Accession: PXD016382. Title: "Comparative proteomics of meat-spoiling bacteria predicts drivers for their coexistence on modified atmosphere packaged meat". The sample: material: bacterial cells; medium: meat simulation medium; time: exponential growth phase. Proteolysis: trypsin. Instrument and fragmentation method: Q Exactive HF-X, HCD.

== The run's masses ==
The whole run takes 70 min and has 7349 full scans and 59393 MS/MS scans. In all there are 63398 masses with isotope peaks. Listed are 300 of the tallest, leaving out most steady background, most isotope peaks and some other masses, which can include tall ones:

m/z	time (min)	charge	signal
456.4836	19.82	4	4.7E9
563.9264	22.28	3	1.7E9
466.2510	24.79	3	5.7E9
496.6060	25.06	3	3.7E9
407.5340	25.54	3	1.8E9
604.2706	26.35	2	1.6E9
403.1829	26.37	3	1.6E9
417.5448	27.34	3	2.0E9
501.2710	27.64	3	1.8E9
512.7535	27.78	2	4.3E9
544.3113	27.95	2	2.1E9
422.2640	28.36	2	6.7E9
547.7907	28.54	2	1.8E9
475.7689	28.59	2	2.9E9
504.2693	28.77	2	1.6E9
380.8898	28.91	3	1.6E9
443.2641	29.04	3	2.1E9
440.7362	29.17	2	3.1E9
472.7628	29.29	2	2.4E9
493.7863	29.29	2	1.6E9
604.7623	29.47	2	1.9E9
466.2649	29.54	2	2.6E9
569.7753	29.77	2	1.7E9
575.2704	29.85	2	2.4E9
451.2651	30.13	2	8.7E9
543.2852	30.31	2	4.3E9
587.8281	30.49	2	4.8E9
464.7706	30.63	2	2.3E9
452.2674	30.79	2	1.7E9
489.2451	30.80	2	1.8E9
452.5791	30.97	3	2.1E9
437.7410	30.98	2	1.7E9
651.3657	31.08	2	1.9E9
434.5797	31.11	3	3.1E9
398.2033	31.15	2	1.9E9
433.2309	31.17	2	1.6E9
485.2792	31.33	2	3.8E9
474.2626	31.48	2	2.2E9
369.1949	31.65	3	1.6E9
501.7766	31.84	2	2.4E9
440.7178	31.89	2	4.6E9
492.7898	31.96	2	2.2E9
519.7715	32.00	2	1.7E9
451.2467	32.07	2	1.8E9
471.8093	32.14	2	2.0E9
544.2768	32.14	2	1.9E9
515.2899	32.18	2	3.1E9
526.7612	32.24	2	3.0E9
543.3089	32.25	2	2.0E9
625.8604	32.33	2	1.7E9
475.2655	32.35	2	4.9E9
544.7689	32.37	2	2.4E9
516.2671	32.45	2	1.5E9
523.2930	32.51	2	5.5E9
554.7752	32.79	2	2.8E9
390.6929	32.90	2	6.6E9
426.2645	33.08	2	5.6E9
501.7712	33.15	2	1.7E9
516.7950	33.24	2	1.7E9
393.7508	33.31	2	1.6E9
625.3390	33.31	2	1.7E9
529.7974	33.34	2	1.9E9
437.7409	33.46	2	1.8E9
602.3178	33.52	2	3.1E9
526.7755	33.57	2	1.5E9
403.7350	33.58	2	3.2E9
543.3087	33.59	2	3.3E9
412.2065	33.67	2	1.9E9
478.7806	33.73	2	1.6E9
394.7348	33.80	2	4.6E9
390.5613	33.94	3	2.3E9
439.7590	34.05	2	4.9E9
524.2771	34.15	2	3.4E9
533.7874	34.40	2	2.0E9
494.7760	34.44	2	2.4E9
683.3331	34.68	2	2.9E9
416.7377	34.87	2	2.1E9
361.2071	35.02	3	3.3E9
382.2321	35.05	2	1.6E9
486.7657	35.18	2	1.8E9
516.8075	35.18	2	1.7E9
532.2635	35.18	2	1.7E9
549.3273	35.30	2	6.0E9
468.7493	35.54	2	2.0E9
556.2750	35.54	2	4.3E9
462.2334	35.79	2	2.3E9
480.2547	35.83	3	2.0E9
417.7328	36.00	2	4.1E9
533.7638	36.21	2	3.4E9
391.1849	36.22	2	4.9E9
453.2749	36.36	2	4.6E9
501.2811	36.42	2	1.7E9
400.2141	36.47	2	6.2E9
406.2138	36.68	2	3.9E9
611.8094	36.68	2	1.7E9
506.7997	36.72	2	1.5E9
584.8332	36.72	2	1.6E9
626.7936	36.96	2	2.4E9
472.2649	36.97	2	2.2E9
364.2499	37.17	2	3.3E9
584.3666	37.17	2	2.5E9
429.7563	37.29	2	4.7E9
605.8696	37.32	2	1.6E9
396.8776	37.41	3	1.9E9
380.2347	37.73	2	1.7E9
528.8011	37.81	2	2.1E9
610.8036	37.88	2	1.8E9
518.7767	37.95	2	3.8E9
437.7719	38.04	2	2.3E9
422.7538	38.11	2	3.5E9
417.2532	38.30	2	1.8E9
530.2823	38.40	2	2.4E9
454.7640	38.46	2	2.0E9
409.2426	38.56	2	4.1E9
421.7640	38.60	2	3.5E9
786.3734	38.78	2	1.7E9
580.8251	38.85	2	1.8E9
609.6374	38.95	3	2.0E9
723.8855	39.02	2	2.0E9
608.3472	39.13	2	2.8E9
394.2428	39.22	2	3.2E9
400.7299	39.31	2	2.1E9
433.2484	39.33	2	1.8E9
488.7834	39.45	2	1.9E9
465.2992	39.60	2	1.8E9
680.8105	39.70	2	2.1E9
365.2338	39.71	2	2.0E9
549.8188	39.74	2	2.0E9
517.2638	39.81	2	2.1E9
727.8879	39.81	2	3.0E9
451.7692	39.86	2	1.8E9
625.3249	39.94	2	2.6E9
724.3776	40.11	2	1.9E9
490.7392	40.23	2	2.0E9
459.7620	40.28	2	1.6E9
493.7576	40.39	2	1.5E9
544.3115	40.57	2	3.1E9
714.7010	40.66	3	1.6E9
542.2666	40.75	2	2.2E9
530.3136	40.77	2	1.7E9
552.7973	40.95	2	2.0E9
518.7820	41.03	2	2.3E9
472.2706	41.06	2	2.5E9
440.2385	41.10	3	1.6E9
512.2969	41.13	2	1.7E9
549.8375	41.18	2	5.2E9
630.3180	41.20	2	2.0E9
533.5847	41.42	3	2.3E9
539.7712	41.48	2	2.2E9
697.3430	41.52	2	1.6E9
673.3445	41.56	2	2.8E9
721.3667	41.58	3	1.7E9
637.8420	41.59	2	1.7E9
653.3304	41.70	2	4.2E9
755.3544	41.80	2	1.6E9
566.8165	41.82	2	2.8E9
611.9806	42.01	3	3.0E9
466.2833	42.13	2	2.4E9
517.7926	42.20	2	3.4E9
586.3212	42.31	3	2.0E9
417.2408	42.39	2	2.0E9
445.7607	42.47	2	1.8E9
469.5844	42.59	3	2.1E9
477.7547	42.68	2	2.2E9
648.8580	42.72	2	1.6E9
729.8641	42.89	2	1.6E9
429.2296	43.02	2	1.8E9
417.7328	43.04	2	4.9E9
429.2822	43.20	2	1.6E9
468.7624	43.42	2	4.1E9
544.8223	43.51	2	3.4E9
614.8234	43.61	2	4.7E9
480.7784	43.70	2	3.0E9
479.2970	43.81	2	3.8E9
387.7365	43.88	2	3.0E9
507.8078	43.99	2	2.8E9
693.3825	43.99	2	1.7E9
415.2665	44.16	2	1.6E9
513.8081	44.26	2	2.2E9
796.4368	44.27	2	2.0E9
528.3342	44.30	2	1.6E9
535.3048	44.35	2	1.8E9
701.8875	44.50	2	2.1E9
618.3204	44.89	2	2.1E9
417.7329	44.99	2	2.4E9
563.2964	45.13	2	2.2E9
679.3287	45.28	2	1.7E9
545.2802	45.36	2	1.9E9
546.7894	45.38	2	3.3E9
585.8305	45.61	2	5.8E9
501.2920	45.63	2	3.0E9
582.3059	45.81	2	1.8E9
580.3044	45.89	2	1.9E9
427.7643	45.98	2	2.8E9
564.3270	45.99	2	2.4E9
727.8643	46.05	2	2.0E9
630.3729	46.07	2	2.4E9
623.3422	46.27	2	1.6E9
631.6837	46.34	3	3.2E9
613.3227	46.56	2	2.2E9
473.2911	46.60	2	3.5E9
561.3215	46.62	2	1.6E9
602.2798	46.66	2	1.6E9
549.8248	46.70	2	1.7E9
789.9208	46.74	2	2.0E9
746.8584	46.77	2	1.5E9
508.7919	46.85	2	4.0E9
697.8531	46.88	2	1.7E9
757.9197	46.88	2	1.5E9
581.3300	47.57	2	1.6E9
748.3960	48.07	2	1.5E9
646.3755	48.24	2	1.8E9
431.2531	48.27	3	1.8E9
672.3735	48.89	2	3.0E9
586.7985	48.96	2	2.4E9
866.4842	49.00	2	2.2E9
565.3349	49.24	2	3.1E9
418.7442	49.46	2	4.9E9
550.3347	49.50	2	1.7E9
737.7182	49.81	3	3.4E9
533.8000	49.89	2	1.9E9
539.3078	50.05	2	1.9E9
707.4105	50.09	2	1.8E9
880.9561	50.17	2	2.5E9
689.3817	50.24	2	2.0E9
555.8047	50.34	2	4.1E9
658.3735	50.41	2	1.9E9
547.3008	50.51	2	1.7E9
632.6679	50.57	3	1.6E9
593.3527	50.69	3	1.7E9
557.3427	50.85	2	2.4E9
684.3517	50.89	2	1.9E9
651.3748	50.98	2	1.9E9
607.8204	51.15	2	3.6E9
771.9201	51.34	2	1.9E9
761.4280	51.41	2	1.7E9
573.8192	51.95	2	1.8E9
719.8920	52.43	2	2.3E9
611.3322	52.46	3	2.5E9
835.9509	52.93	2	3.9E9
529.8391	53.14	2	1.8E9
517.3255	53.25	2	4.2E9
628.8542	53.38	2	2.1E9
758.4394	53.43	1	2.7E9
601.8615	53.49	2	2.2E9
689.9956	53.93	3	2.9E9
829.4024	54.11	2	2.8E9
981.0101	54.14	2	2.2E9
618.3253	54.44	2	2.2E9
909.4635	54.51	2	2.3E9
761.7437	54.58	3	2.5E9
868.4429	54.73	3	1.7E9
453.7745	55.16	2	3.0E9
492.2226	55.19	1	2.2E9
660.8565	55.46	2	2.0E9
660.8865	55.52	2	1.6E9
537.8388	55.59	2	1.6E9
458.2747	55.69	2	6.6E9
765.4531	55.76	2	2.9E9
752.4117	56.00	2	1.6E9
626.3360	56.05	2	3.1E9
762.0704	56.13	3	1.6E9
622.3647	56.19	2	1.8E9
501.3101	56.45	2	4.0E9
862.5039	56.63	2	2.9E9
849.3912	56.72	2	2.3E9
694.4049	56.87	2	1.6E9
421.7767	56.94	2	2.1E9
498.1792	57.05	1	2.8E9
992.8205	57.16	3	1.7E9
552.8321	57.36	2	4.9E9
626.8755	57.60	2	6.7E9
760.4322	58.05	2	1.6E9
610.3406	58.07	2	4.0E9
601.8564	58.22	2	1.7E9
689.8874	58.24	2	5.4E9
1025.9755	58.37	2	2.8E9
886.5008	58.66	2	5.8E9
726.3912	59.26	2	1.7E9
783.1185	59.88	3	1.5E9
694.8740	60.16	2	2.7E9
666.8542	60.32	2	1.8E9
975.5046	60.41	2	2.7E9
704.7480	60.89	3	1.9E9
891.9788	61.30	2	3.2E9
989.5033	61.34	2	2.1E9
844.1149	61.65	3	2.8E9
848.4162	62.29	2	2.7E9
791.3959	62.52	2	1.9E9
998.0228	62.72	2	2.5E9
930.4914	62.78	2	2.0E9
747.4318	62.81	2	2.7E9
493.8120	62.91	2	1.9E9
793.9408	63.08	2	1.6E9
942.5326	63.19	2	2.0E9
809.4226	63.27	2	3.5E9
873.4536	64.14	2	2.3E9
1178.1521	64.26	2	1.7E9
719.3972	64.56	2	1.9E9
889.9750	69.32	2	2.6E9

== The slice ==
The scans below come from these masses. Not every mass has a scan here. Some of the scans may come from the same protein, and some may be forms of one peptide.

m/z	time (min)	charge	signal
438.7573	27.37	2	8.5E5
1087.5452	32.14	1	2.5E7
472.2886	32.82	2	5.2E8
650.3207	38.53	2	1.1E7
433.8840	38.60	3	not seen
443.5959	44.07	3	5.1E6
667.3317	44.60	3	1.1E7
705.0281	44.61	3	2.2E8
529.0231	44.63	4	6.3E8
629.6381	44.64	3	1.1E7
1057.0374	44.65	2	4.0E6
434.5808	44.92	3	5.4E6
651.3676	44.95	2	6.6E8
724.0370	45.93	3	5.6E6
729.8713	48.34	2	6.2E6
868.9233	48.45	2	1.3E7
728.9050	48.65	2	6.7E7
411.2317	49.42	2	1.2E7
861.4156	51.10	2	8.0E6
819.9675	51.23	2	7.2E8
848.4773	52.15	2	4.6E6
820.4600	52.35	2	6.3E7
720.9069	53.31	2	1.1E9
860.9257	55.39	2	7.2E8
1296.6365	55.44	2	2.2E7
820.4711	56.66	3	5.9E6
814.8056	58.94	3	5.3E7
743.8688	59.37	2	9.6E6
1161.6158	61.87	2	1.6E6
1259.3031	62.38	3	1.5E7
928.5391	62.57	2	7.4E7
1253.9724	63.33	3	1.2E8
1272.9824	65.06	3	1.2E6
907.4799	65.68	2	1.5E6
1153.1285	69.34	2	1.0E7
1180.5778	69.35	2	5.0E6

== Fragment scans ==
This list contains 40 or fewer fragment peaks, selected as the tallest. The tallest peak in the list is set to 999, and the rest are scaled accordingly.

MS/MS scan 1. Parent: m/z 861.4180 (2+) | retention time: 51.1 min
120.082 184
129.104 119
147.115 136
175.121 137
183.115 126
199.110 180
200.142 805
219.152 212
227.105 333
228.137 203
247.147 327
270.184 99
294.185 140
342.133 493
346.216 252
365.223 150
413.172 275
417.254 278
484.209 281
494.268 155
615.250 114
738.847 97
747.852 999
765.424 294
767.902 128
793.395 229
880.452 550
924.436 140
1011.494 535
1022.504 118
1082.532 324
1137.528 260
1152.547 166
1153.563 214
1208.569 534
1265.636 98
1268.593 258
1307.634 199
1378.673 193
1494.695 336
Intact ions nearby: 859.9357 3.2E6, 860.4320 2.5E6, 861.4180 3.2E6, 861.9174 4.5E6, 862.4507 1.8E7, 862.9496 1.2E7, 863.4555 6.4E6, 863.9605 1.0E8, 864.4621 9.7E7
Peak labels:
immonium F: 120.082
y1-H2O: 129.104
y1: 147.115
int. PE-CO: 199.110
a2: 200.142
int. PE: 227.105
b2: 228.137
y2: 294.185
int. PED: 342.133
y3: 365.223
int. PEDA: 413.172
int. PEDAA: 484.209
y4: 494.268
int. PEDAAM: 615.250
y14-H2O²⁺: 738.847
y14²⁺: 747.852
y7: 765.424
y8: 880.452
y9: 1011.494
y10: 1082.532
y11: 1153.563
y12: 1268.593
y14: 1494.695
Assignment: NLPEDAAMN(deam)SAIEAFK
Certainty: 0.99
Source protein: ATP synthase subunit alpha (atpA, A0A9Q3SWR0)

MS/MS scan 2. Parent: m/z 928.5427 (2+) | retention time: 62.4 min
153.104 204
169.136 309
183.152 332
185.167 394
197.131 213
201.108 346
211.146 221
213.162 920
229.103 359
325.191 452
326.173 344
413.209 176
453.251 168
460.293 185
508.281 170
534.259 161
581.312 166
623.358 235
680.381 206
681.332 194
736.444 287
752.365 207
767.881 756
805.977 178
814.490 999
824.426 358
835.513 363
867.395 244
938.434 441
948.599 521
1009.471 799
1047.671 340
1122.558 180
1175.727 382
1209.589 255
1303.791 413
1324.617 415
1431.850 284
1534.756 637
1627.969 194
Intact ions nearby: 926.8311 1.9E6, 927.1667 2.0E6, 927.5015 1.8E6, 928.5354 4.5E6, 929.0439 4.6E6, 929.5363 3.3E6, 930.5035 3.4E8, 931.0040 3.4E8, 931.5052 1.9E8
Peak labels:
a2: 201.108
b2: 229.103
int. PVQ: 325.191
int. PVQQ: 453.251
y4: 460.293
int. PVQQQ: 581.312
y5: 623.358
int. PVQQQV: 680.381
y6: 736.444
y14-NH3²⁺: 805.977
y14²⁺: 814.490
y7: 835.513
y8: 948.599
y9: 1047.671
y10: 1175.727
y11: 1303.791
y12: 1431.850
y14: 1627.969
Assignment: PMPVQQQVIVLYALTR
Certainty: 0.99
Source protein: ATP synthase subunit alpha (atpA, A0A9Q3SWR0)

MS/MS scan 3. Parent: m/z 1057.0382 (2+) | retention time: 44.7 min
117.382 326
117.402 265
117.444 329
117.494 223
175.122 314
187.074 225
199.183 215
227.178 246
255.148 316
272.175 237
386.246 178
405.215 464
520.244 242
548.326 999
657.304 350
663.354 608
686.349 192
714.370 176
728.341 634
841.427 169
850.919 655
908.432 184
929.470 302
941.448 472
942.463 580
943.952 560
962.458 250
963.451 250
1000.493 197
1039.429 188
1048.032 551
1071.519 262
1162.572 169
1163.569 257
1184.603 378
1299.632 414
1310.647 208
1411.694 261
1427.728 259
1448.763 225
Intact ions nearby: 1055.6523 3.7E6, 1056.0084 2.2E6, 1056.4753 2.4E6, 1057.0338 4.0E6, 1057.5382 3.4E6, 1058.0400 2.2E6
Peak labels:
y1: 175.122
int. AD: 187.074
a2: 199.183
b2: 227.178
y3: 405.215
y4: 520.244
y5: 657.304
b7: 686.349
y12²⁺: 714.370
y6: 728.341
y7: 841.427
y15²⁺: 850.919
y16²⁺: 908.432
b9: 929.470
y17²⁺: 943.952
y18²⁺: 1000.493
precursor-H2O²⁺: 1048.032
y9: 1071.519
y10: 1184.603
y11: 1299.632
y12: 1427.728
Assignment: ILADASDKDLETIAHDTER
Certainty: 0.99
Source protein: ATP-dependent Clp protease proteolytic subunit (clpP, A0ABP2B4R6)

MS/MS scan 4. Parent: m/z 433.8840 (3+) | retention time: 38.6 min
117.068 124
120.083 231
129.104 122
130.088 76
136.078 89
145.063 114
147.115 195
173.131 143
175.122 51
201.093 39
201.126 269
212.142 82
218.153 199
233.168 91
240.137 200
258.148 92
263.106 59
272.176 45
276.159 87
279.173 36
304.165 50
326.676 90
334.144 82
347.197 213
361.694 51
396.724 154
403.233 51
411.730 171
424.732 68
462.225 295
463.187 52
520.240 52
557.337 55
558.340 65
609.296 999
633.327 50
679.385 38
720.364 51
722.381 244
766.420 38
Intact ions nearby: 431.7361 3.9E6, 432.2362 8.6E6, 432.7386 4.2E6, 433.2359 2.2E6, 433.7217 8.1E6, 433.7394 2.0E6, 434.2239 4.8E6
Peak labels:
y1: 175.122
a2: 201.126
y2: 304.165
y4: 520.240
Assignment: DLETIAHDTER
Certainty: 0.90
Source protein: ATP-dependent Clp protease proteolytic subunit (clpP, A0ABP2B4R6)

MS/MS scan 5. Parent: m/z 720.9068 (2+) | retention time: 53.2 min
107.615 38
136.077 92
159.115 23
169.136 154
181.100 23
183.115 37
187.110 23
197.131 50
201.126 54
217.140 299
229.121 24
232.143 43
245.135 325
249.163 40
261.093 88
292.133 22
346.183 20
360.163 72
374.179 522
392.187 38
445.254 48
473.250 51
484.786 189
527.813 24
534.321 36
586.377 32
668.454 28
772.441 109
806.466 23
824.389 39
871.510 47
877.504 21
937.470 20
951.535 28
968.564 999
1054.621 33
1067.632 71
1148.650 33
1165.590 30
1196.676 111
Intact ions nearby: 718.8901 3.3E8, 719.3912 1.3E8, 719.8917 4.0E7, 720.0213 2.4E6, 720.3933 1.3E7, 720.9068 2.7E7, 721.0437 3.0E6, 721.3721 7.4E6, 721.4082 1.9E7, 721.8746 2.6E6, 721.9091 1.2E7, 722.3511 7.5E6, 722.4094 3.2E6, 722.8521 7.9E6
Peak labels:
int. VP-CO: 169.136
int. VP: 197.131
int. EV-CO: 201.126
a2: 217.140
int. EV: 229.121
y2: 232.143
b2: 245.135
int. ME: 261.093
a3: 346.183
int. MEV: 360.163
b3: 374.179
a4: 445.254
b4: 473.250
y9²⁺: 484.786
y10²⁺: 534.321
y5: 586.377
y7: 772.441
y8: 871.510
y9-NH3: 951.535
y9: 968.564
y10: 1067.632
y11: 1196.676
Assignment: IMEVPVGEQLIGR
Certainty: 0.99
Source protein: ATP synthase subunit alpha (atpA, A0A9Q3SWR0)

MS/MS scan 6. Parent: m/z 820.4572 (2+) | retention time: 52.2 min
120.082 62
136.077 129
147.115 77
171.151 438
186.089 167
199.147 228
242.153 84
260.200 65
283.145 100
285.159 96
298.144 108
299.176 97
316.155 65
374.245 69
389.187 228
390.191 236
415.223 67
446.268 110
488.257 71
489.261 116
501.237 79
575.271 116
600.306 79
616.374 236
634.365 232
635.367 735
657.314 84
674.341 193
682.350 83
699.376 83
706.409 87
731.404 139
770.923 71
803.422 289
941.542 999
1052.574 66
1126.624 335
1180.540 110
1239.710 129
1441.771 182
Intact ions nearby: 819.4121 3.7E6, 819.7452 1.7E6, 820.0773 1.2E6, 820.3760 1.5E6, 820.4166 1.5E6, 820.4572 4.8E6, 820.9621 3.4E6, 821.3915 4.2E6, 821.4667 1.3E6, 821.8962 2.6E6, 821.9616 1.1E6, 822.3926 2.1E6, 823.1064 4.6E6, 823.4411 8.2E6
Peak labels:
y1: 147.115
a2: 171.151
int. GQ: 186.089
b2: 199.147
y2: 260.200
int. GQP: 283.145
int. N(deam)SL-H2O: 298.144
int. LGQ: 299.176
int. N(deam)SL: 316.155
int. VN(deam)SL: 415.223
y4: 446.268
y6: 616.374
b7-NH3: 682.350
b7: 699.376
y7: 731.404
y15²⁺: 770.923
y9: 941.542
y10-NH3: 1052.574
y11: 1126.624
y12: 1239.710
y14: 1441.771
Assignment: VVN(deam)SLGQPIDGLGEIK
Certainty: 0.98
Source protein: ATP synthase subunit alpha (atpA, A0A9Q3SWR0)

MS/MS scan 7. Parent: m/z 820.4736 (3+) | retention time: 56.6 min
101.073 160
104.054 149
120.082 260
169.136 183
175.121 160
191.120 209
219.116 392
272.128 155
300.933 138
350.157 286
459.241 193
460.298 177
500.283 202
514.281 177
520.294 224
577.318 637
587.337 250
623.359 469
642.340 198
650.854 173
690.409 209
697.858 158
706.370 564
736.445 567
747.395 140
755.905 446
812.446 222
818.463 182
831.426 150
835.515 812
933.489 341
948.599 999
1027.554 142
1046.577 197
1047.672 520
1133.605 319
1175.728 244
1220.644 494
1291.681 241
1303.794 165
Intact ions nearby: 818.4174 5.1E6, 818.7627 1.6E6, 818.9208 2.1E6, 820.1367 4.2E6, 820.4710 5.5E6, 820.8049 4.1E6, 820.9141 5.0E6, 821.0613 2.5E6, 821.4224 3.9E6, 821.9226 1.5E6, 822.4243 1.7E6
Relative to scan 2, the neutral mass is about 603.33 Da heavier. Shared peaks include scan 2's y4, y5, y6, y7, y8, y9, y10 and y11.
Peak labels:
a1: 101.073
immonium M: 104.054
y1: 175.121
b4-NH3: 459.241
y4: 460.298
b5-NH3: 587.337
y5: 623.359
y6: 736.445
y7: 835.515
y8: 948.599
y9: 1047.672
y10: 1175.728
y11: 1303.794
Assignment: QPLHKPMPVQQQVIVLYALTR
Certainty: 0.90
Source protein: ATP synthase subunit alpha (atpA, A0A9Q3SWR0)

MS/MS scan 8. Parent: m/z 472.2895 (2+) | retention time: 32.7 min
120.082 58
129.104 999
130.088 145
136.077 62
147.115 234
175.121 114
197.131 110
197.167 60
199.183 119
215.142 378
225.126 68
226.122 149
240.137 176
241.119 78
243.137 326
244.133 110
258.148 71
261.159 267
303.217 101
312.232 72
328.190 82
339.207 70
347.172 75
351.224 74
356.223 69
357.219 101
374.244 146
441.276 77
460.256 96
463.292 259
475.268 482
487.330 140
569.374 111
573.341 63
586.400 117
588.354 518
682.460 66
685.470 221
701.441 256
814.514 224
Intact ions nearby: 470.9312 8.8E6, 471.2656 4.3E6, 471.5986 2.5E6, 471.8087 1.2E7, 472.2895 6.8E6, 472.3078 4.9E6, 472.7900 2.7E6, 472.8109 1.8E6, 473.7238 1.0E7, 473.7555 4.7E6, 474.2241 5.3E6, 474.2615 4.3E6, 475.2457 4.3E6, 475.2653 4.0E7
Peak labels:
y1-H2O: 129.104
y1-NH3: 130.088
y1: 147.115
a2: 215.142
b2-H2O: 225.126
b2: 243.137
y2: 303.217
y6²⁺: 351.224
b3: 356.223
y4: 475.268
y5: 588.354
y6: 701.441
Assignment: ELIIGDRK
Certainty: 0.99
Source protein: ATP synthase subunit alpha (atpA, A0A9Q3SWR0)
Probable second peptide in the scan: KEVVLLNK (2+), giving b2 258.148, y2 261.159, b3 357.219, y3 374.244, y4 487.330, b5 569.374, y5 586.400, b6 682.460, y6 685.470, y7 814.514

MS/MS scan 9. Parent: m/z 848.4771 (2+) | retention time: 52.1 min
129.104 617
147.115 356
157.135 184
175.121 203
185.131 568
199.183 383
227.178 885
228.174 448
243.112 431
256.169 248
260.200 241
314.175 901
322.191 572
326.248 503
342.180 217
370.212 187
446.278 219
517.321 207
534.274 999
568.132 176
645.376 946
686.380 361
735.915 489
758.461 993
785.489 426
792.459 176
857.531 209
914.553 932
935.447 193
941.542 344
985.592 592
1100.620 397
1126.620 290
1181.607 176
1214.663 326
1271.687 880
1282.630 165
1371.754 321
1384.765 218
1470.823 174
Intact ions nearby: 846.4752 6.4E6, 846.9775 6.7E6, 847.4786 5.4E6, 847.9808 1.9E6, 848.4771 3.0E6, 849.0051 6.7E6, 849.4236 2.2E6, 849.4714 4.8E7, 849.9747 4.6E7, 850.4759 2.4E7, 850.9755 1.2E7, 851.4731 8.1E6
Peak labels:
a1: 129.104
y1: 147.115
a2: 228.174
b2: 256.169
y2: 260.200
b3: 370.212
y9: 941.542
y11: 1126.620
Assignment: (cam)-VVNSLGQPIDGLGEIK
Certainty: 0.35
Source protein: ATP synthase subunit alpha (atpA, A0A9Q3SWR0), if the peptide is right

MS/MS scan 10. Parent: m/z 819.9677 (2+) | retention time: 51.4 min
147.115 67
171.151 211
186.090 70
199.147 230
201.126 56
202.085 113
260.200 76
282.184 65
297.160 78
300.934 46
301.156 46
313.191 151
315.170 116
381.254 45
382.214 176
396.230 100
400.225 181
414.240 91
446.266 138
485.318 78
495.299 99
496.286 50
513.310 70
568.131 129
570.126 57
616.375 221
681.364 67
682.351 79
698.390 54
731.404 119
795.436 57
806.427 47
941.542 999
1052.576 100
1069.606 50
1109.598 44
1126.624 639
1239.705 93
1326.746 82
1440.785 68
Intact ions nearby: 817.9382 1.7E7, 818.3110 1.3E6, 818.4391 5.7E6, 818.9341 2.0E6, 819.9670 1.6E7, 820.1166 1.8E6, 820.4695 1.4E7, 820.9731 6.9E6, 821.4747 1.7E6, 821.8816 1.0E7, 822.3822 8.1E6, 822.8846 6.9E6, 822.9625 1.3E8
Against scan 6, this peptide measures about 0.98 Da lighter. The peaks in common include scan 6's y1, y2, y4, y6, y7, y9, y11 and y12. Moved by the same mass: scan 6's b7 to 698.390, y14 to 1440.785.
Peak labels:
y1: 147.115
a2: 171.151
int. GQ: 186.090
b2: 199.147
int. SL: 201.126
int. NS: 202.085
y2: 260.200
int. NSL-H2O: 297.160
int. VNS: 301.156
b3: 313.191
int. NSL: 315.170
b4-H2O: 382.214
int. LGQP: 396.230
b4: 400.225
y8-NH3²⁺: 414.240
y4: 446.266
a5: 485.318
b5-H2O: 495.299
b5-NH3: 496.286
b5: 513.310
y6: 616.375
b7-NH3: 681.364
b7: 698.390
y7: 731.404
y9: 941.542
y10-NH3: 1052.576
y10: 1069.606
y11-NH3: 1109.598
y11: 1126.624
y12: 1239.705
y13: 1326.746
y14: 1440.785
Assignment: VVNSLGQPIDGLGEIK
Certainty: 0.99
Source protein: ATP synthase subunit alpha (atpA, A0A9Q3SWR0)

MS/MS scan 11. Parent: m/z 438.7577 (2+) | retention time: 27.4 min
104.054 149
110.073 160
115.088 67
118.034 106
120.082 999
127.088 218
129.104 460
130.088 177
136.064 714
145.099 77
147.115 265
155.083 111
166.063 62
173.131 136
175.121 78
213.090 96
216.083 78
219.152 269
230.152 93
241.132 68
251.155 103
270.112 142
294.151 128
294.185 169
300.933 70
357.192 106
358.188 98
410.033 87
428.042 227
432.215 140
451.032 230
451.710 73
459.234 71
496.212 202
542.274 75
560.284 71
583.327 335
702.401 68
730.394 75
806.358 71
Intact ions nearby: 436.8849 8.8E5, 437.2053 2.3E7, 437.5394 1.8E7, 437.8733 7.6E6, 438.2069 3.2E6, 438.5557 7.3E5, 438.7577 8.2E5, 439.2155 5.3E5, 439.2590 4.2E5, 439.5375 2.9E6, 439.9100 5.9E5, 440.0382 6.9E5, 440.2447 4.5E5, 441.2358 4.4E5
Peak labels:
immonium F: 120.082
y1-NH3: 130.088
y1: 147.115
b2-NH3: 241.132
y2: 294.185
b5: 583.327
b6: 730.394
Assignment: TRPVEFK
Certainty: 0.80
Source protein: ATP synthase subunit alpha (atpA, A0A9Q3SWR0), if the peptide is right

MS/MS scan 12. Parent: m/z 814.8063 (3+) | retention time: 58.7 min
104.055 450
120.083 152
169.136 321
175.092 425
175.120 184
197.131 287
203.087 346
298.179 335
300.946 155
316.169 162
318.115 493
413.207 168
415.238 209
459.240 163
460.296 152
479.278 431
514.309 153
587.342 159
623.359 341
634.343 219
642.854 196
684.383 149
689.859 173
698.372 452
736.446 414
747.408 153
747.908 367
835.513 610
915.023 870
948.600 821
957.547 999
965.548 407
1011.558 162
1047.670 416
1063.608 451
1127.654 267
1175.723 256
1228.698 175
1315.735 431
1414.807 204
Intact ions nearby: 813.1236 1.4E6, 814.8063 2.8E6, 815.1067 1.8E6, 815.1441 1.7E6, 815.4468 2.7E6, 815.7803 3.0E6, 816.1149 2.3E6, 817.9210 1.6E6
Against scan 7, this peptide measures about 17.00 Da lighter. The peaks in common include that scan's y1, y4, y5, y6, y7, y8, y9 and y10.
Peak labels:
immonium M: 104.055
int. PV-CO: 169.136
y1: 175.120
int. PV: 197.131
b4: 459.240
y4: 460.296
b5: 587.342
y5: 623.359
b11²⁺: 634.343
b12-NH3²⁺: 689.859
b12²⁺: 698.372
y6: 736.446
b13²⁺: 747.908
y7: 835.513
y8: 948.600
b9: 1011.558
y9: 1047.670
y10: 1175.723
Assignment: (pyro)-QPLHKPMPVQQQVIVLYALTR
Certainty: 0.99
Source protein: ATP synthase subunit alpha (atpA, A0A9Q3SWR0)

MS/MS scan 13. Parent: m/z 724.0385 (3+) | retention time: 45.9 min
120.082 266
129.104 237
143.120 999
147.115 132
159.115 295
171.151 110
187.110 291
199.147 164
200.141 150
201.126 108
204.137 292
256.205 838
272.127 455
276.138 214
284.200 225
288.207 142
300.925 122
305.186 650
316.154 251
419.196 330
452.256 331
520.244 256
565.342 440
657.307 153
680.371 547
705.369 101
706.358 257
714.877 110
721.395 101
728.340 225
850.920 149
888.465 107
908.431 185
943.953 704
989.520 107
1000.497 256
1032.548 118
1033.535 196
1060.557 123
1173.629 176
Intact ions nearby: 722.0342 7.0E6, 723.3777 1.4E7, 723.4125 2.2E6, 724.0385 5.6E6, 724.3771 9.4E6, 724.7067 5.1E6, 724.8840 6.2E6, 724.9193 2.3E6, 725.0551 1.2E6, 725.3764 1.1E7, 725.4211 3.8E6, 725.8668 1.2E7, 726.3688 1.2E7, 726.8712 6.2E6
Peak labels: no assignments
Assignment: no confident match

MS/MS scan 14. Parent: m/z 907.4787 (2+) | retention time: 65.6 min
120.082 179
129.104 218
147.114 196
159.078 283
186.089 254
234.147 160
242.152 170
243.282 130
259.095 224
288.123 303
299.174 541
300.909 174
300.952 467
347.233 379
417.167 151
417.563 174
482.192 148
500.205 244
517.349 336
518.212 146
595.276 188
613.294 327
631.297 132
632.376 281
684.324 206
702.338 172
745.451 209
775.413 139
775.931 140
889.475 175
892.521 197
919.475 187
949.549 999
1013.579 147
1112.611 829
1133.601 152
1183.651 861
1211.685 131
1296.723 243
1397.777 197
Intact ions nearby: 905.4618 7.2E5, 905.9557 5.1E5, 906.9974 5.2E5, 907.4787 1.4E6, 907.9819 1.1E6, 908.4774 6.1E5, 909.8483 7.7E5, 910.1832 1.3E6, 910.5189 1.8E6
Peak labels:
immonium F: 120.082
y1-H2O: 129.104
y1: 147.114
b2: 159.078
y2: 234.147
int. EE: 259.095
b3: 288.123
y3: 347.233
b4: 417.167
b5-H2O: 500.205
y5: 517.349
b5: 518.212
b6-H2O: 613.294
b6: 631.297
y6: 632.376
b7-H2O: 684.324
b7: 702.338
y7: 745.451
y8: 892.521
y9: 949.549
y10: 1112.611
y11: 1183.651
y12: 1296.723
y13: 1397.777
Assignment: SAEETLAYGFIDGILSK
Certainty: 0.99
Source protein: ATP-dependent Clp protease proteolytic subunit (clpP, A0ABP2B4R6)

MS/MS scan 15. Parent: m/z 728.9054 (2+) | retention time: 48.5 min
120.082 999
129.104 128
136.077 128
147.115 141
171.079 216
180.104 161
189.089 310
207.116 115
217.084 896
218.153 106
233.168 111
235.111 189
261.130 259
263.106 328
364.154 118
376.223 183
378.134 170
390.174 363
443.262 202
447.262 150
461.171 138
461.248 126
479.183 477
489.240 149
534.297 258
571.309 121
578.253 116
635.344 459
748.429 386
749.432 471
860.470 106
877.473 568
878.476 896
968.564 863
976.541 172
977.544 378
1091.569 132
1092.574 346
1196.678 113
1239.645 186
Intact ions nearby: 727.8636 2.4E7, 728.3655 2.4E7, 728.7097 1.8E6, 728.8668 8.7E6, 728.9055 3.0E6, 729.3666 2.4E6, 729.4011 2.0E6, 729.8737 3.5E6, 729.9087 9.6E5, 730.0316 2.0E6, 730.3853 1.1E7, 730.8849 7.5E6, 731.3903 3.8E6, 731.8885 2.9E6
Against scan 5, the neutral mass is about 16.00 Da heavier. Shared peaks include scan 5's y9 and y11. Shifted by that mass: that scan's b2 to 261.130, b3 to 390.174, b4 to 489.240.
Peak labels:
b2: 261.130
b3: 390.174
a4: 461.248
b4: 489.240
y9: 968.564
y11: 1196.678
Assignment: IM(ox)EVPVGEQLIGR
Certainty: 0.90
Source protein: ATP synthase subunit alpha (atpA, A0A9Q3SWR0)
Probable second peptide in the scan: TDFDVELTSAGTAK (2+), giving y1 147.115, b2 217.084, y2 218.153, b3 364.154, y4 376.223, y5 447.262, b4 479.183, y6 534.297, b5 578.253, y7 635.344, y8 748.429, y9 877.473, y10 976.541, y11 1091.569

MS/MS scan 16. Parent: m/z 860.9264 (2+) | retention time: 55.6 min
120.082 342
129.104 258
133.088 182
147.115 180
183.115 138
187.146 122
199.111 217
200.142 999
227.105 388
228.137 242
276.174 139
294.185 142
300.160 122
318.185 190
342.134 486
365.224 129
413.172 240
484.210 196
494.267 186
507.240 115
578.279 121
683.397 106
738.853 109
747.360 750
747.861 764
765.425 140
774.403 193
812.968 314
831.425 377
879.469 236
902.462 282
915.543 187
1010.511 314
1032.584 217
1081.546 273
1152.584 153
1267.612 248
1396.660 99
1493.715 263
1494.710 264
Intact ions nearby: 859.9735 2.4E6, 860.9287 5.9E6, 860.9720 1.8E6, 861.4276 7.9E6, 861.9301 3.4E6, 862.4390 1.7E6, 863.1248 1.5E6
Against scan 1, this peptide measures about 0.98 Da lighter. Shared peaks include that scan's b2, y1, y2, y3, y4 and y7. Shifted by that mass: that scan's y8 to 879.469, y9 to 1010.511, y10 to 1081.546, y11 to 1152.584, y12 to 1267.612.
Peak labels:
immonium F: 120.082
y1-H2O: 129.104
y1: 147.115
int. PE-CO: 199.111
a2: 200.142
int. PE: 227.105
b2: 228.137
y2-H2O: 276.174
y2: 294.185
int. PED: 342.134
y3: 365.224
int. PEDA: 413.172
int. PEDAA: 484.210
y4: 494.267
y14-NH3²⁺: 738.853
y14²⁺: 747.360
y14²⁺+i: 747.861
y7: 765.425
y8: 879.469
y9: 1010.511
y10: 1081.546
y11: 1152.584
y12: 1267.612
y13: 1396.660
y14: 1493.715
y14+i: 1494.710
Assignment: NLPEDAAMNSAIEAFK
Certainty: 0.99
Source protein: ATP synthase subunit alpha (atpA, A0A9Q3SWR0)

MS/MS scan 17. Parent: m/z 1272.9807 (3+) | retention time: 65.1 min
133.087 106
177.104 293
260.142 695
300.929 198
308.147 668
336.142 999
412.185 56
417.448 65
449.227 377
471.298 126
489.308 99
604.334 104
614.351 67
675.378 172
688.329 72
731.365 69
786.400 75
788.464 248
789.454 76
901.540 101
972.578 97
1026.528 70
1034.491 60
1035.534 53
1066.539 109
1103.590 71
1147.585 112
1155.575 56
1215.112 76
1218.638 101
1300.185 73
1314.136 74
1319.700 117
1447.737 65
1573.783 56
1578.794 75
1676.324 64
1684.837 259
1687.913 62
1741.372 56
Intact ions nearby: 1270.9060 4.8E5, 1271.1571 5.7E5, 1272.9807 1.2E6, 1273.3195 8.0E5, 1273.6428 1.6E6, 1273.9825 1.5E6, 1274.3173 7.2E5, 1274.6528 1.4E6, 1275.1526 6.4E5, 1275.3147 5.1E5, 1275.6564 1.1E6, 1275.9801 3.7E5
Peak labels:
a1: 177.104
a2: 308.147
b2: 336.142
int. PNAE: 412.185
b3: 449.227
y4-H2O: 471.298
y4: 489.308
y5: 604.334
y6: 675.378
b6: 731.365
y7: 788.464
y8: 901.540
y9: 972.578
y11: 1218.638
y12: 1319.700
y13: 1447.737
y32-NH3²⁺: 1676.324
y32²⁺: 1684.837
y33²⁺: 1741.372
Assignment: (cam)-FMLPNAEYLIHQPMGGAVGGTQQTDMAIIADQLTK
Certainty: 0.40
Source protein: ATP-dependent Clp protease proteolytic subunit (clpP, A0ABP2B4R6), if the peptide is right

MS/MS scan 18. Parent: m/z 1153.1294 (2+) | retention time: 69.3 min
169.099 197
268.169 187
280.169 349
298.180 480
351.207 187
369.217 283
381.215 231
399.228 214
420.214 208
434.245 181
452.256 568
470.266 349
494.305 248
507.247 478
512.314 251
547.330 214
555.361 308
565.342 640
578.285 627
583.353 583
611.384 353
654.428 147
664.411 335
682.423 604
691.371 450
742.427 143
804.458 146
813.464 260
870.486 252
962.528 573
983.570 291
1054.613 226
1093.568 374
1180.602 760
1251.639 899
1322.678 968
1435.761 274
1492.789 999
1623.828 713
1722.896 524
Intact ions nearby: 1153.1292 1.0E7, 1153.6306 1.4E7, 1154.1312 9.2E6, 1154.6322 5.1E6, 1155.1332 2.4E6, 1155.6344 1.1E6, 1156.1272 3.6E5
Peak labels:
b2: 169.099
b3: 268.169
int. PVT-H2O: 280.169
int. PVT: 298.180
b4-H2O: 351.207
b4: 369.217
int. PVTT: 399.228
y4: 420.214
b5-H2O: 452.256
b5: 470.266
y5: 507.247
int. PVTTI: 512.314
a6: 555.361
b6-H2O: 565.342
y6: 578.285
b6: 583.353
int. PVTTIV: 611.384
a7: 654.428
b7-H2O: 664.411
b7: 682.423
y7: 691.371
y8: 804.458
b8: 813.464
b9: 870.486
y10: 962.528
b10: 983.570
b11: 1054.613
y11: 1093.568
y12: 1180.602
y13: 1251.639
y14: 1322.678
y15: 1435.761
y16: 1492.789
y17: 1623.828
y18: 1722.896
Assignment: APVTTIVMGLAASMGTIIASSGEK
Certainty: 0.99
Source protein: ATP-dependent Clp protease proteolytic subunit (clpP, A0ABP2B4R6)

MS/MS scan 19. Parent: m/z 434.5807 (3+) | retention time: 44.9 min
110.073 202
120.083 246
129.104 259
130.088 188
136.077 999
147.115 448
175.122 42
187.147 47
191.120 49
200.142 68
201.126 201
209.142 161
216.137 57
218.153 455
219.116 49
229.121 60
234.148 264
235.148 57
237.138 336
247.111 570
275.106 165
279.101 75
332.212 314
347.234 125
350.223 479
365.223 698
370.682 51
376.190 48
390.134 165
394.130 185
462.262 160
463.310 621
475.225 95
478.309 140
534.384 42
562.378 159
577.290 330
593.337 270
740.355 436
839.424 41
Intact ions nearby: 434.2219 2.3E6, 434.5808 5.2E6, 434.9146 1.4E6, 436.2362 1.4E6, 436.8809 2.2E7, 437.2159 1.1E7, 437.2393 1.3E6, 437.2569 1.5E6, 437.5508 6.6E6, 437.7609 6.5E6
Peak labels:
immonium H: 110.073
y1-H2O: 129.104
y1-NH3: 130.088
immonium Y: 136.077
y1: 147.115
int. LS: 201.126
a2: 209.142
y2-H2O: 216.137
int. DL: 229.121
y2: 234.148
b2: 237.138
int. YD: 279.101
b3-H2O: 332.212
y3: 347.234
b3: 350.223
y6²⁺: 370.682
int. YDD: 394.130
y4: 462.262
b4: 463.310
a5: 534.384
b5: 562.378
y5: 577.290
y6: 740.355
y7: 839.424
Assignment: HVLIVYDDLSK
Certainty: 0.99
Source protein: ATP synthase subunit alpha (atpA, A0A9Q3SWR0)

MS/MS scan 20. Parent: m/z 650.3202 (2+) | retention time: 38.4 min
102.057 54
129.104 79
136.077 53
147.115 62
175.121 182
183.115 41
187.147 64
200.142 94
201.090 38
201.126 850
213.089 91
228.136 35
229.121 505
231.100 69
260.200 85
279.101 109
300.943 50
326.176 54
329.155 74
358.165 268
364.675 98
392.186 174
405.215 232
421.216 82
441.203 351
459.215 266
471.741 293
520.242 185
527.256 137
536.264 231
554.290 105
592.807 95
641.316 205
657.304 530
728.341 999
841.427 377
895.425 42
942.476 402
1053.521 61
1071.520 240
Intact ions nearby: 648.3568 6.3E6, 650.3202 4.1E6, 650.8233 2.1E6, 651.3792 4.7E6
Relative to scan 3, this peptide measures about 813.44 Da lighter. Recurring here: scan 3's y1, y3, y4, y5, y6, y7 and y9.
Peak labels:
immonium E: 102.057
y1: 175.121
a2: 201.126
int. ET-H2O: 213.089
b2: 229.121
int. ET: 231.100
y5²⁺: 329.155
b3: 358.165
y6²⁺: 364.675
y3: 405.215
y7²⁺: 421.216
b4-H2O: 441.203
b4: 459.215
y8²⁺: 471.741
y4: 520.242
y9-H2O²⁺: 527.256
y9²⁺: 536.264
b5-H2O: 554.290
y10²⁺: 592.807
precursor-H2O²⁺: 641.316
y5: 657.304
y6: 728.341
y7: 841.427
b8: 895.425
y8: 942.476
y9: 1071.520
Assignment: DLETIAHDTER
Certainty: 0.99
Source protein: ATP-dependent Clp protease proteolytic subunit (clpP, A0ABP2B4R6)

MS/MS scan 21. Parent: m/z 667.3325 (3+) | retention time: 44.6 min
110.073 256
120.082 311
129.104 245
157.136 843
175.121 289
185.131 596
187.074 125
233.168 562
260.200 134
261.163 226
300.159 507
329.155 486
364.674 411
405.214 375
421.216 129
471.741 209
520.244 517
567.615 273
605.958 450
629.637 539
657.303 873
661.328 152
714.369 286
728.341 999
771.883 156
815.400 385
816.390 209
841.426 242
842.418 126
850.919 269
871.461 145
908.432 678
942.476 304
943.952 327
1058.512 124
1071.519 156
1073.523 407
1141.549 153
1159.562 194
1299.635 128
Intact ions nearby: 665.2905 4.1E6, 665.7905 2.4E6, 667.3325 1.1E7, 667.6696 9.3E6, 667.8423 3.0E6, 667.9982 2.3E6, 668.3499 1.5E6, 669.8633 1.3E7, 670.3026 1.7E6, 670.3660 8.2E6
Against scan 3, this peptide measures about 113.09 Da lighter. Shared peaks include scan 3's y6, y7, y9, y11, y12²⁺, y15²⁺, y16²⁺ and y17²⁺. Shifted by that mass: scan 3's b9 to 816.390 (b8 here).
Peak labels:
immonium H: 110.073
a2: 157.136
y1: 175.121
b2: 185.131
int. AD: 187.074
b3: 300.159
y5²⁺: 329.155
y6²⁺: 364.674
y3: 405.214
y7²⁺: 421.216
y8²⁺: 471.741
y4: 520.244
y15³⁺: 567.615
y16³⁺: 605.958
y17³⁺: 629.637
y5: 657.303
precursor-H2O³⁺: 661.328
y12²⁺: 714.369
y6: 728.341
y13²⁺: 771.883
y14²⁺: 815.400
b8: 816.390
y7: 841.426
y15²⁺: 850.919
y16²⁺: 908.432
y8: 942.476
y17²⁺: 943.952
b10: 1058.512
y9: 1071.519
b11-H2O: 1141.549
b11: 1159.562
y11: 1299.635
Assignment: LADASDKDLETIAHDTER
Certainty: 0.99
Source protein: ATP-dependent Clp protease proteolytic subunit (clpP, A0ABP2B4R6)

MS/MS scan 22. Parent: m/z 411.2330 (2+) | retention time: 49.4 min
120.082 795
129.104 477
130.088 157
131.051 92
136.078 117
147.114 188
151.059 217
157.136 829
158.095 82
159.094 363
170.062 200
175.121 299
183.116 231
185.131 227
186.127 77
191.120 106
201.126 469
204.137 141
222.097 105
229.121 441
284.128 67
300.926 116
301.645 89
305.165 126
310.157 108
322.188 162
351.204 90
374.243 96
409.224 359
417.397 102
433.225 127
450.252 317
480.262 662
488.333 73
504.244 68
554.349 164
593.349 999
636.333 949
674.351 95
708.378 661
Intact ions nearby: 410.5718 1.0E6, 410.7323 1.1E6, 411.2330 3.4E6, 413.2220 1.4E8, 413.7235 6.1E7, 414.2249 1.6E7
Peak labels:
immonium F: 120.082
int. LA-CO: 157.136
y1-NH3: 158.095
y1: 175.121
int. LA: 185.131
a2: 201.126
b2: 229.121
y2-NH3: 305.165
y2: 322.188
y3: 409.224
y4: 480.262
y5: 593.349
y6: 708.378
Assignment: LDLASFR
Certainty: 0.99
Source protein: ATP synthase subunit alpha (atpA, A0A9Q3SWR0)

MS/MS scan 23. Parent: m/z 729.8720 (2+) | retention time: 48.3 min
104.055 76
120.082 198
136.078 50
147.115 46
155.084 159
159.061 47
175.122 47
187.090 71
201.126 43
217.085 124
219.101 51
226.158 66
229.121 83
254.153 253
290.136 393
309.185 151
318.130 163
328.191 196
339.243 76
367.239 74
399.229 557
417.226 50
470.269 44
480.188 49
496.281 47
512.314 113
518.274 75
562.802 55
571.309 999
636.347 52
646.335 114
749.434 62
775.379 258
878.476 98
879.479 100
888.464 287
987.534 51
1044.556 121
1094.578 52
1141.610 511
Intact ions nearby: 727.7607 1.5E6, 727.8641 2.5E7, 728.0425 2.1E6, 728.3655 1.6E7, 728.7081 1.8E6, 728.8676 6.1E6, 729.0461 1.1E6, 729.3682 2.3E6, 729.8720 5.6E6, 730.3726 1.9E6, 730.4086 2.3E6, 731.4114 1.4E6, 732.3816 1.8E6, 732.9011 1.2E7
Peak labels:
immonium M: 104.055
int. PG: 155.084
y1: 175.122
int. PGV: 254.153
a2: 290.136
b2: 318.130
int. PGVI: 367.239
int. GVIE: 399.229
y4: 417.226
int. VIEQ: 470.269
int. PGVIE: 496.281
y5: 518.274
y11²⁺: 571.309
y6: 646.335
y7: 775.379
y8: 888.464
y9: 987.534
y10: 1044.556
y11: 1141.610
Assignment: MWPGVIEQTANGR
Certainty: 0.99
Source protein: ATP-dependent Clp protease proteolytic subunit (clpP, A0ABP2B4R6)

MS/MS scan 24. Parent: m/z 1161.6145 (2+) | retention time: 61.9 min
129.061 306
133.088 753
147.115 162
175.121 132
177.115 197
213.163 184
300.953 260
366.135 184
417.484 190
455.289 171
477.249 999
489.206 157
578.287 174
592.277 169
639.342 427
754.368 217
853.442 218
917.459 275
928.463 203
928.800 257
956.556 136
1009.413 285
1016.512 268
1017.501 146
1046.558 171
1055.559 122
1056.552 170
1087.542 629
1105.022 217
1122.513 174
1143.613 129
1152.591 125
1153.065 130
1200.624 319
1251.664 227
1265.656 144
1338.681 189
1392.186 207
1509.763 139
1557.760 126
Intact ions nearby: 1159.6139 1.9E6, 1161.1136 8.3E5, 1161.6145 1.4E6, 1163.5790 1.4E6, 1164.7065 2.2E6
Peak labels:
y1: 147.115
precursor-NH3²⁺: 1152.591
Assignment: MTPAGM(ox)RPVNYADIAILTRSK selected as M+1
Certainty: 0.20
Other candidates: APVTTIVM(ox)GLAASMGTIIASSGEK selected as M+1 (0.10); APVTTIVMGLAASM(ox)GTIIASSGEK selected as M+1 (0.05)

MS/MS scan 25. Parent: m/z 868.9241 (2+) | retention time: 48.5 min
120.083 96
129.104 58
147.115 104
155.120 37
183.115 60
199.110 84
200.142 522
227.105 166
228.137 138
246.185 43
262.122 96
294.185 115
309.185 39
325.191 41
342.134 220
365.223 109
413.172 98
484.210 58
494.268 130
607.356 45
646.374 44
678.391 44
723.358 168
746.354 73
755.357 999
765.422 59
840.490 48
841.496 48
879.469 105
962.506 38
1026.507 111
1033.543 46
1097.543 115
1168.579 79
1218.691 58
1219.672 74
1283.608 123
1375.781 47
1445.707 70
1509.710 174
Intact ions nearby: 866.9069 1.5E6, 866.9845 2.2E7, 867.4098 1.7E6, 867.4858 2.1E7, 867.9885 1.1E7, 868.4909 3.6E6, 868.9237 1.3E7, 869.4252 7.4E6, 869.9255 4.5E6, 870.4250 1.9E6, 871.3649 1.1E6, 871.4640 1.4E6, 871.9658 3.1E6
Relative to scan 16, this peptide measures about 16.00 Da heavier. The peaks in common include scan 16's b2, y1, y2, y3, y4, y7 and y8. Moved by the same mass: that scan's y9 to 1026.507, y10 to 1097.543, y11 to 1168.579, y12 to 1283.608, y14 to 1509.710.
Peak labels:
immonium F: 120.083
y1-H2O: 129.104
y1: 147.115
int. PE-CO: 199.110
a2: 200.142
int. PE: 227.105
b2: 228.137
y2: 294.185
b3: 325.191
int. PED: 342.134
y3: 365.223
int. PEDA: 413.172
int. PEDAA: 484.210
y4: 494.268
y5: 607.356
y6: 678.391
y14-CH4SO²⁺: 723.358
y14-H2O²⁺: 746.354
y14²⁺: 755.357
y7: 765.422
y8: 879.469
y9-CH4SO: 962.506
y9: 1026.507
y10-CH4SO: 1033.543
y10: 1097.543
y11: 1168.579
y12: 1283.608
y14-CH4SO: 1445.707
y14: 1509.710
Assignment: NLPEDAAM(ox)NSAIEAFK
Certainty: 0.99
Source protein: ATP synthase subunit alpha (atpA, A0A9Q3SWR0)

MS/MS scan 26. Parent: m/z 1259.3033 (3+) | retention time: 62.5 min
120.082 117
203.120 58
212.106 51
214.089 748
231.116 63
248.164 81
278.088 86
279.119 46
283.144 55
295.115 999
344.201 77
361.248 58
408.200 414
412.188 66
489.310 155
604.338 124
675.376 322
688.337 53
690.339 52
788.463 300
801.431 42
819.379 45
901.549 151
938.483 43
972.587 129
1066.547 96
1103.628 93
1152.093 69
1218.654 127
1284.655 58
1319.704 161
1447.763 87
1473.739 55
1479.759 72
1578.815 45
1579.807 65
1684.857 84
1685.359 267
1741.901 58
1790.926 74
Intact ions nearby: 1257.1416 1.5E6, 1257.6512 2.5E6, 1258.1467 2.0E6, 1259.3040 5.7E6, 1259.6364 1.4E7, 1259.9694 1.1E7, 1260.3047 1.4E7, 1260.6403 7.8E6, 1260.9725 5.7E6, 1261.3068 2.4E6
Peak labels:
immonium F: 120.082
int. PN: 212.106
b2-CH4SO: 231.116
y2: 248.164
int. PNA: 283.144
b2: 295.115
b3-CH4SO: 344.201
y3: 361.248
b3: 408.200
int. PNAE: 412.188
y4: 489.310
y5: 604.338
y6: 675.376
int. PNAEYL: 688.337
b6: 690.339
y7: 788.463
b7: 819.379
y8: 901.549
y9: 972.587
y10: 1103.628
y23²⁺: 1152.093
y11: 1218.654
y25²⁺: 1284.655
y12: 1319.704
y13: 1447.763
b12: 1473.739
y32²⁺: 1684.857
y32²⁺+i: 1685.359
y17: 1790.926
Assignment: FM(ox)LPNAEYLIHQPMGGAVGGTQQTDMAIIADQLTK
Certainty: 0.99
Source protein: ATP-dependent Clp protease proteolytic subunit (clpP, A0ABP2B4R6)

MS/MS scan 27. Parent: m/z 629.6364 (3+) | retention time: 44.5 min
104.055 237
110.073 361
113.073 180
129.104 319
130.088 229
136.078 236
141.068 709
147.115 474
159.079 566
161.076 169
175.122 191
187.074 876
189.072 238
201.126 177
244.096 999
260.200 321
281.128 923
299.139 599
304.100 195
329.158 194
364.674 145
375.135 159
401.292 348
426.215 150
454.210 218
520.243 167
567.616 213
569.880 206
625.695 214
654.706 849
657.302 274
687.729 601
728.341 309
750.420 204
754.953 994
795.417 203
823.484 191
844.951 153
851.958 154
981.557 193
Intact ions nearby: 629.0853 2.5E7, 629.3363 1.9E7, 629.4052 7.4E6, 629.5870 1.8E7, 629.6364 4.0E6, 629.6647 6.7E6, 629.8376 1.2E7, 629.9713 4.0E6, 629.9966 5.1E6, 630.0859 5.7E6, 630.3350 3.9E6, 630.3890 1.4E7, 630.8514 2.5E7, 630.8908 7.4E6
Compared with scan 21, the neutral mass is about 113.09 Da lighter. Recurring here: that scan's y1, y4, y5, y5²⁺, y6, y6²⁺ and y15³⁺. Shifted by that mass: that scan's b3 to 187.074 (b2 here).
Peak labels:
immonium H: 110.073
a2: 159.079
y1: 175.122
b2: 187.074
y5²⁺: 329.158
y6²⁺: 364.674
y4: 520.243
y15³⁺: 567.616
y5: 657.302
y6: 728.341
Assignment: ADASDKDLETIAHDTER
Certainty: 0.85
Source protein: ATP-dependent Clp protease proteolytic subunit (clpP, A0ABP2B4R6)

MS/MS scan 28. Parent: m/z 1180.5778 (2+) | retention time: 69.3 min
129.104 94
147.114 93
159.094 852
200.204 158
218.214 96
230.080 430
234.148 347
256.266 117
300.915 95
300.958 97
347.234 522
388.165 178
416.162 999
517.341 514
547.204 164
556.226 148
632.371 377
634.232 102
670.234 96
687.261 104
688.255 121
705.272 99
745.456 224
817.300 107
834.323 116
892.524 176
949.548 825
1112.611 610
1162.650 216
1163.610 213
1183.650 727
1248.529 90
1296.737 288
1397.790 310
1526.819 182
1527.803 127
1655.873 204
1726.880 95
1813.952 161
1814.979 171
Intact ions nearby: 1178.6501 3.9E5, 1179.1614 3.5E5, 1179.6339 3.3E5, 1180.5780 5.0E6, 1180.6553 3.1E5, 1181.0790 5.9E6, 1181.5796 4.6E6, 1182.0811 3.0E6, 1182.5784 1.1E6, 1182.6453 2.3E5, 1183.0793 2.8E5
Against scan 14, this peptide measures about 546.20 Da heavier. The peaks in common include that scan's y6, y7, y8, y9, y10, y11, y12 and y13. Shifted by that mass: that scan's b2 to 705.272 (b6 here), b3 to 834.323 (b7 here), b7 to 1248.529 (b11 here).
Peak labels:
y1-H2O: 129.104
y1: 147.114
immonium W: 159.094
b2: 230.080
y2: 234.148
y3: 347.234
a3: 388.165
b3: 416.162
y5: 517.341
b4: 547.204
y6: 632.371
b5: 634.232
b6-H2O: 687.261
b6: 705.272
y7: 745.456
b7-NH3: 817.300
b7: 834.323
y8: 892.524
y9: 949.548
y10: 1112.611
y11: 1183.650
b11: 1248.529
y12: 1296.737
y13: 1397.790
y14: 1526.819
y15: 1655.873
y17: 1813.952
Assignment: DNWMSAEETLAYGFIDGILSK
Certainty: 0.99
Source protein: ATP-dependent Clp protease proteolytic subunit (clpP, A0ABP2B4R6)

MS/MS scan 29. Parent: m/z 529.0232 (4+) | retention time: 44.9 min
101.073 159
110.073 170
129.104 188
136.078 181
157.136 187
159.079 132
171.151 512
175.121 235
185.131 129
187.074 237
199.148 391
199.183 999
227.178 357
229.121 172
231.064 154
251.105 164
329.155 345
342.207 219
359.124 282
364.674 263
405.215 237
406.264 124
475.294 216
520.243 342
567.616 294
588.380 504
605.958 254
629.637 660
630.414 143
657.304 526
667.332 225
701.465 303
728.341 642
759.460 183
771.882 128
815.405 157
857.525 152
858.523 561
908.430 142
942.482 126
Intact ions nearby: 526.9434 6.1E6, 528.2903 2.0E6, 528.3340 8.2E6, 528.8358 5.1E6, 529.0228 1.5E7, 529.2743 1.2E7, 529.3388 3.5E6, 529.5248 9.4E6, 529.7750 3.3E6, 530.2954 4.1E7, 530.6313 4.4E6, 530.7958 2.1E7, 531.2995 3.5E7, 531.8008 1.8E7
The same neutral mass as scan 3, in a different charge state and at about the same time. Shared peaks include that scan's b2, y1, y3, y4, y5, y6 and y16²⁺.
Peak labels:
immonium H: 110.073
int. LA-CO: 157.136
int. AS: 159.079
y1: 175.121
int. LA: 185.131
int. AD: 187.074
a2: 199.183
b2: 227.178
int. DL: 229.121
y5²⁺: 329.155
y6²⁺: 364.674
y3: 405.215
y4: 520.243
y15³⁺: 567.616
y16³⁺: 605.958
y17³⁺: 629.637
y5: 657.304
y18³⁺: 667.332
y6: 728.341
y13²⁺: 771.882
y14²⁺: 815.405
y16²⁺: 908.430
y8: 942.482
Assignment: ILADASDKDLETIAHDTER
Certainty: 0.99
Source protein: ATP-dependent Clp protease proteolytic subunit (clpP, A0ABP2B4R6)

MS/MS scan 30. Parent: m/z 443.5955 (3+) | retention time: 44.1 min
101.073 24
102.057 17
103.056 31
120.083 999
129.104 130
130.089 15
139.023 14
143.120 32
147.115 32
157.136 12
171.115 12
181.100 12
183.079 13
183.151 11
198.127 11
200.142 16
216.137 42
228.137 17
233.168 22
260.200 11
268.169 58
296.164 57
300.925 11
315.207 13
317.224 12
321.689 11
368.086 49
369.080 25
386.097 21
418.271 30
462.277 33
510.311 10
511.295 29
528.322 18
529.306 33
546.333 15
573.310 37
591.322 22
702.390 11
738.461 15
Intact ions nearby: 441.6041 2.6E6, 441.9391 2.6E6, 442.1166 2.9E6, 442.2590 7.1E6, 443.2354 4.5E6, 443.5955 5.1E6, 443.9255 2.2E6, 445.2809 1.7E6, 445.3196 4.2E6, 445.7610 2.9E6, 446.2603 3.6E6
Peak labels: no assignments
Assignment: none found

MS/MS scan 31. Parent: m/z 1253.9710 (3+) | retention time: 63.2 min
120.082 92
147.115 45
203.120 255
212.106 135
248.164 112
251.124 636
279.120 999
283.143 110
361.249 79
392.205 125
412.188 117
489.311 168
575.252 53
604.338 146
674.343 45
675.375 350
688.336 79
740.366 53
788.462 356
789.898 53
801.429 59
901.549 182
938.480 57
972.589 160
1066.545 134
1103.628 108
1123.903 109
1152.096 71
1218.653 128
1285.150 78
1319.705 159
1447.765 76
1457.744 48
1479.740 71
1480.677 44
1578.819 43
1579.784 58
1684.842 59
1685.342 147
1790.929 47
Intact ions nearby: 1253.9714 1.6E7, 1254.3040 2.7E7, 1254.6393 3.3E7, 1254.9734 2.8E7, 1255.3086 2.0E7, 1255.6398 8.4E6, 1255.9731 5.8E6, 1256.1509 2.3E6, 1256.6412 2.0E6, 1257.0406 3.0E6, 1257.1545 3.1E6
Against scan 26, this peptide measures about 16.00 Da lighter. Shared peaks include that scan's y9, y10, y11, y12, y13, y17, y23²⁺ and y32²⁺. Moved by the same mass: that scan's b2 to 279.120, b3 to 392.205, b6 to 674.343, b12 to 1457.744.
Peak labels:
immonium F: 120.082
y1: 147.115
int. PN: 212.106
y2: 248.164
a2: 251.124
b2: 279.120
int. PNA: 283.143
y3: 361.249
b3: 392.205
int. PNAE: 412.188
y4: 489.311
int. PNAEY: 575.252
y5: 604.338
b6: 674.343
y6: 675.375
int. PNAEYL: 688.336
y7: 788.462
y8: 901.549
y9: 972.589
y10: 1103.628
y23²⁺: 1152.096
y11: 1218.653
y12: 1319.705
y13: 1447.765
b12: 1457.744
y32²⁺: 1684.842
y32²⁺+i: 1685.342
y17: 1790.929
Assignment: FMLPNAEYLIHQPMGGAVGGTQQTDMAIIADQLTK
Certainty: 0.99
Source protein: ATP-dependent Clp protease proteolytic subunit (clpP, A0ABP2B4R6)

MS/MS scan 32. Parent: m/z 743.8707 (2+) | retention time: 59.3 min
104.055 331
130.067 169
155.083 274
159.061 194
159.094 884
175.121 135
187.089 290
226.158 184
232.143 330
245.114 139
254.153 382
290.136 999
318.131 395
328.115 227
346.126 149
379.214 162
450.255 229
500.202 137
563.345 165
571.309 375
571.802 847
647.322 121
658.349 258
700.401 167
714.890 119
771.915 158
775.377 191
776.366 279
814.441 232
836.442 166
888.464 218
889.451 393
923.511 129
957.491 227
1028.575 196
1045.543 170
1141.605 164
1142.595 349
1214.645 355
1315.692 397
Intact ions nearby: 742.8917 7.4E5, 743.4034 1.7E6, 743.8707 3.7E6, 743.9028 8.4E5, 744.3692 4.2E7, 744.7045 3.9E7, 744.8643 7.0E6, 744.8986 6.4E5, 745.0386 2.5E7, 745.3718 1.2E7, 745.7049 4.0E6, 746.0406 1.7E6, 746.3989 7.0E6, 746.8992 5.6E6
Compared with scan 23, the neutral mass is about 28.00 Da heavier. Shared peaks include scan 23's y1, y7, y8, y11 and y11²⁺. Shifted by that mass: that scan's b2 to 346.126.
Peak labels:
immonium M: 104.055
immonium W: 159.094
y1: 175.121
y2: 232.143
int. PGV: 254.153
a2: 318.131
b2-H2O: 328.115
b2: 346.126
b4: 500.202
y11²⁺: 571.309
y7: 775.377
y8: 888.464
y11: 1141.605
Assignment: (fo)-MWPGVIEQTANGR
Certainty: 0.80
Source protein: ATP-dependent Clp protease proteolytic subunit (clpP, A0ABP2B4R6), if the peptide is right

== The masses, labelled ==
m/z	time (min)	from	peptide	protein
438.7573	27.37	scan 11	TRPVEFK (uncertain)	atpA, if the peptide is right
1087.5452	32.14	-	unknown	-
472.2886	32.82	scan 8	ELIIGDRK	atpA
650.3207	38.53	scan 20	DLETIAHDTER	clpP
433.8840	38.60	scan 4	DLETIAHDTER	clpP
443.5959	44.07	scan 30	unknown	-
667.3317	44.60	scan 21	LADASDKDLETIAHDTER	clpP
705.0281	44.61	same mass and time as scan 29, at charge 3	ILADASDKDLETIAHDTER	clpP
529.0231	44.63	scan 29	ILADASDKDLETIAHDTER	clpP
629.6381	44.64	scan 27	ADASDKDLETIAHDTER	clpP
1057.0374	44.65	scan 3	ILADASDKDLETIAHDTER	clpP
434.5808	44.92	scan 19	HVLIVYDDLSK	atpA
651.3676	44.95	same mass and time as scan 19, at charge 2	HVLIVYDDLSK	atpA
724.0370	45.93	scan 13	unknown	-
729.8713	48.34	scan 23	MWPGVIEQTANGR	clpP
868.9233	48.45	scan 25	NLPEDAAM(ox)NSAIEAFK	atpA
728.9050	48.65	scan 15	IM(ox)EVPVGEQLIGR	atpA
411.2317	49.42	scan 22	LDLASFR	atpA
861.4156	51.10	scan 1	NLPEDAAMN(deam)SAIEAFK	atpA
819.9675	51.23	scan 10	VVNSLGQPIDGLGEIK	atpA
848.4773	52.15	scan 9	(cam)-VVNSLGQPIDGLGEIK (only a guess)	atpA, if the peptide is right
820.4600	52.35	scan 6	VVN(deam)SLGQPIDGLGEIK	atpA
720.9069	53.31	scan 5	IMEVPVGEQLIGR	atpA
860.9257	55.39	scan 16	NLPEDAAMNSAIEAFK	atpA
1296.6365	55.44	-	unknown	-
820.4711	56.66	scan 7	QPLHKPMPVQQQVIVLYALTR	atpA
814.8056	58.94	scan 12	(pyro)-QPLHKPMPVQQQVIVLYALTR	atpA
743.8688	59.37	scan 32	(fo)-MWPGVIEQTANGR (uncertain)	clpP, if the peptide is right
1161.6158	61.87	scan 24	MTPAGM(ox)RPVNYADIAILTRSK selected as M+1 (only a guess)	-
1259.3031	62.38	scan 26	FM(ox)LPNAEYLIHQPMGGAVGGTQQTDMAIIADQLTK	clpP
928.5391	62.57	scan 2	PMPVQQQVIVLYALTR	atpA
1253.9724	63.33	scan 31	FMLPNAEYLIHQPMGGAVGGTQQTDMAIIADQLTK	clpP
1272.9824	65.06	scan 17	(cam)-FMLPNAEYLIHQPMGGAVGGTQQTDMAIIADQLTK (only a guess)	clpP, if the peptide is right
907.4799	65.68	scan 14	SAEETLAYGFIDGILSK	clpP
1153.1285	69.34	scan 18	APVTTIVMGLAASMGTIIASSGEK	clpP
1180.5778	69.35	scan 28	DNWMSAEETLAYGFIDGILSK	clpP

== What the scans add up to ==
- Scans 1, 2, 5, 6, 7, 8, 10, 12, 15, 16, 19, 22 and 25: 8 peptides of ATP synthase subunit alpha (atpA, A0A9Q3SWR0). These scans cover residues 94-122, 165-172, 255-265, 384-390, 422-442 and 480-495 of its 504 residues. Scans 9 and 11 may belong here too.
- Scans 3, 4, 14, 18, 20, 21, 23, 26, 27, 28, 29 and 31: 9 peptides of ATP-dependent Clp protease proteolytic subunit (clpP, A0ABP2B4R6). These scans cover residues 1-13, 84-107, 111-145 and 153-192 of its 200 residues. Scans 17 and 32 may belong here too.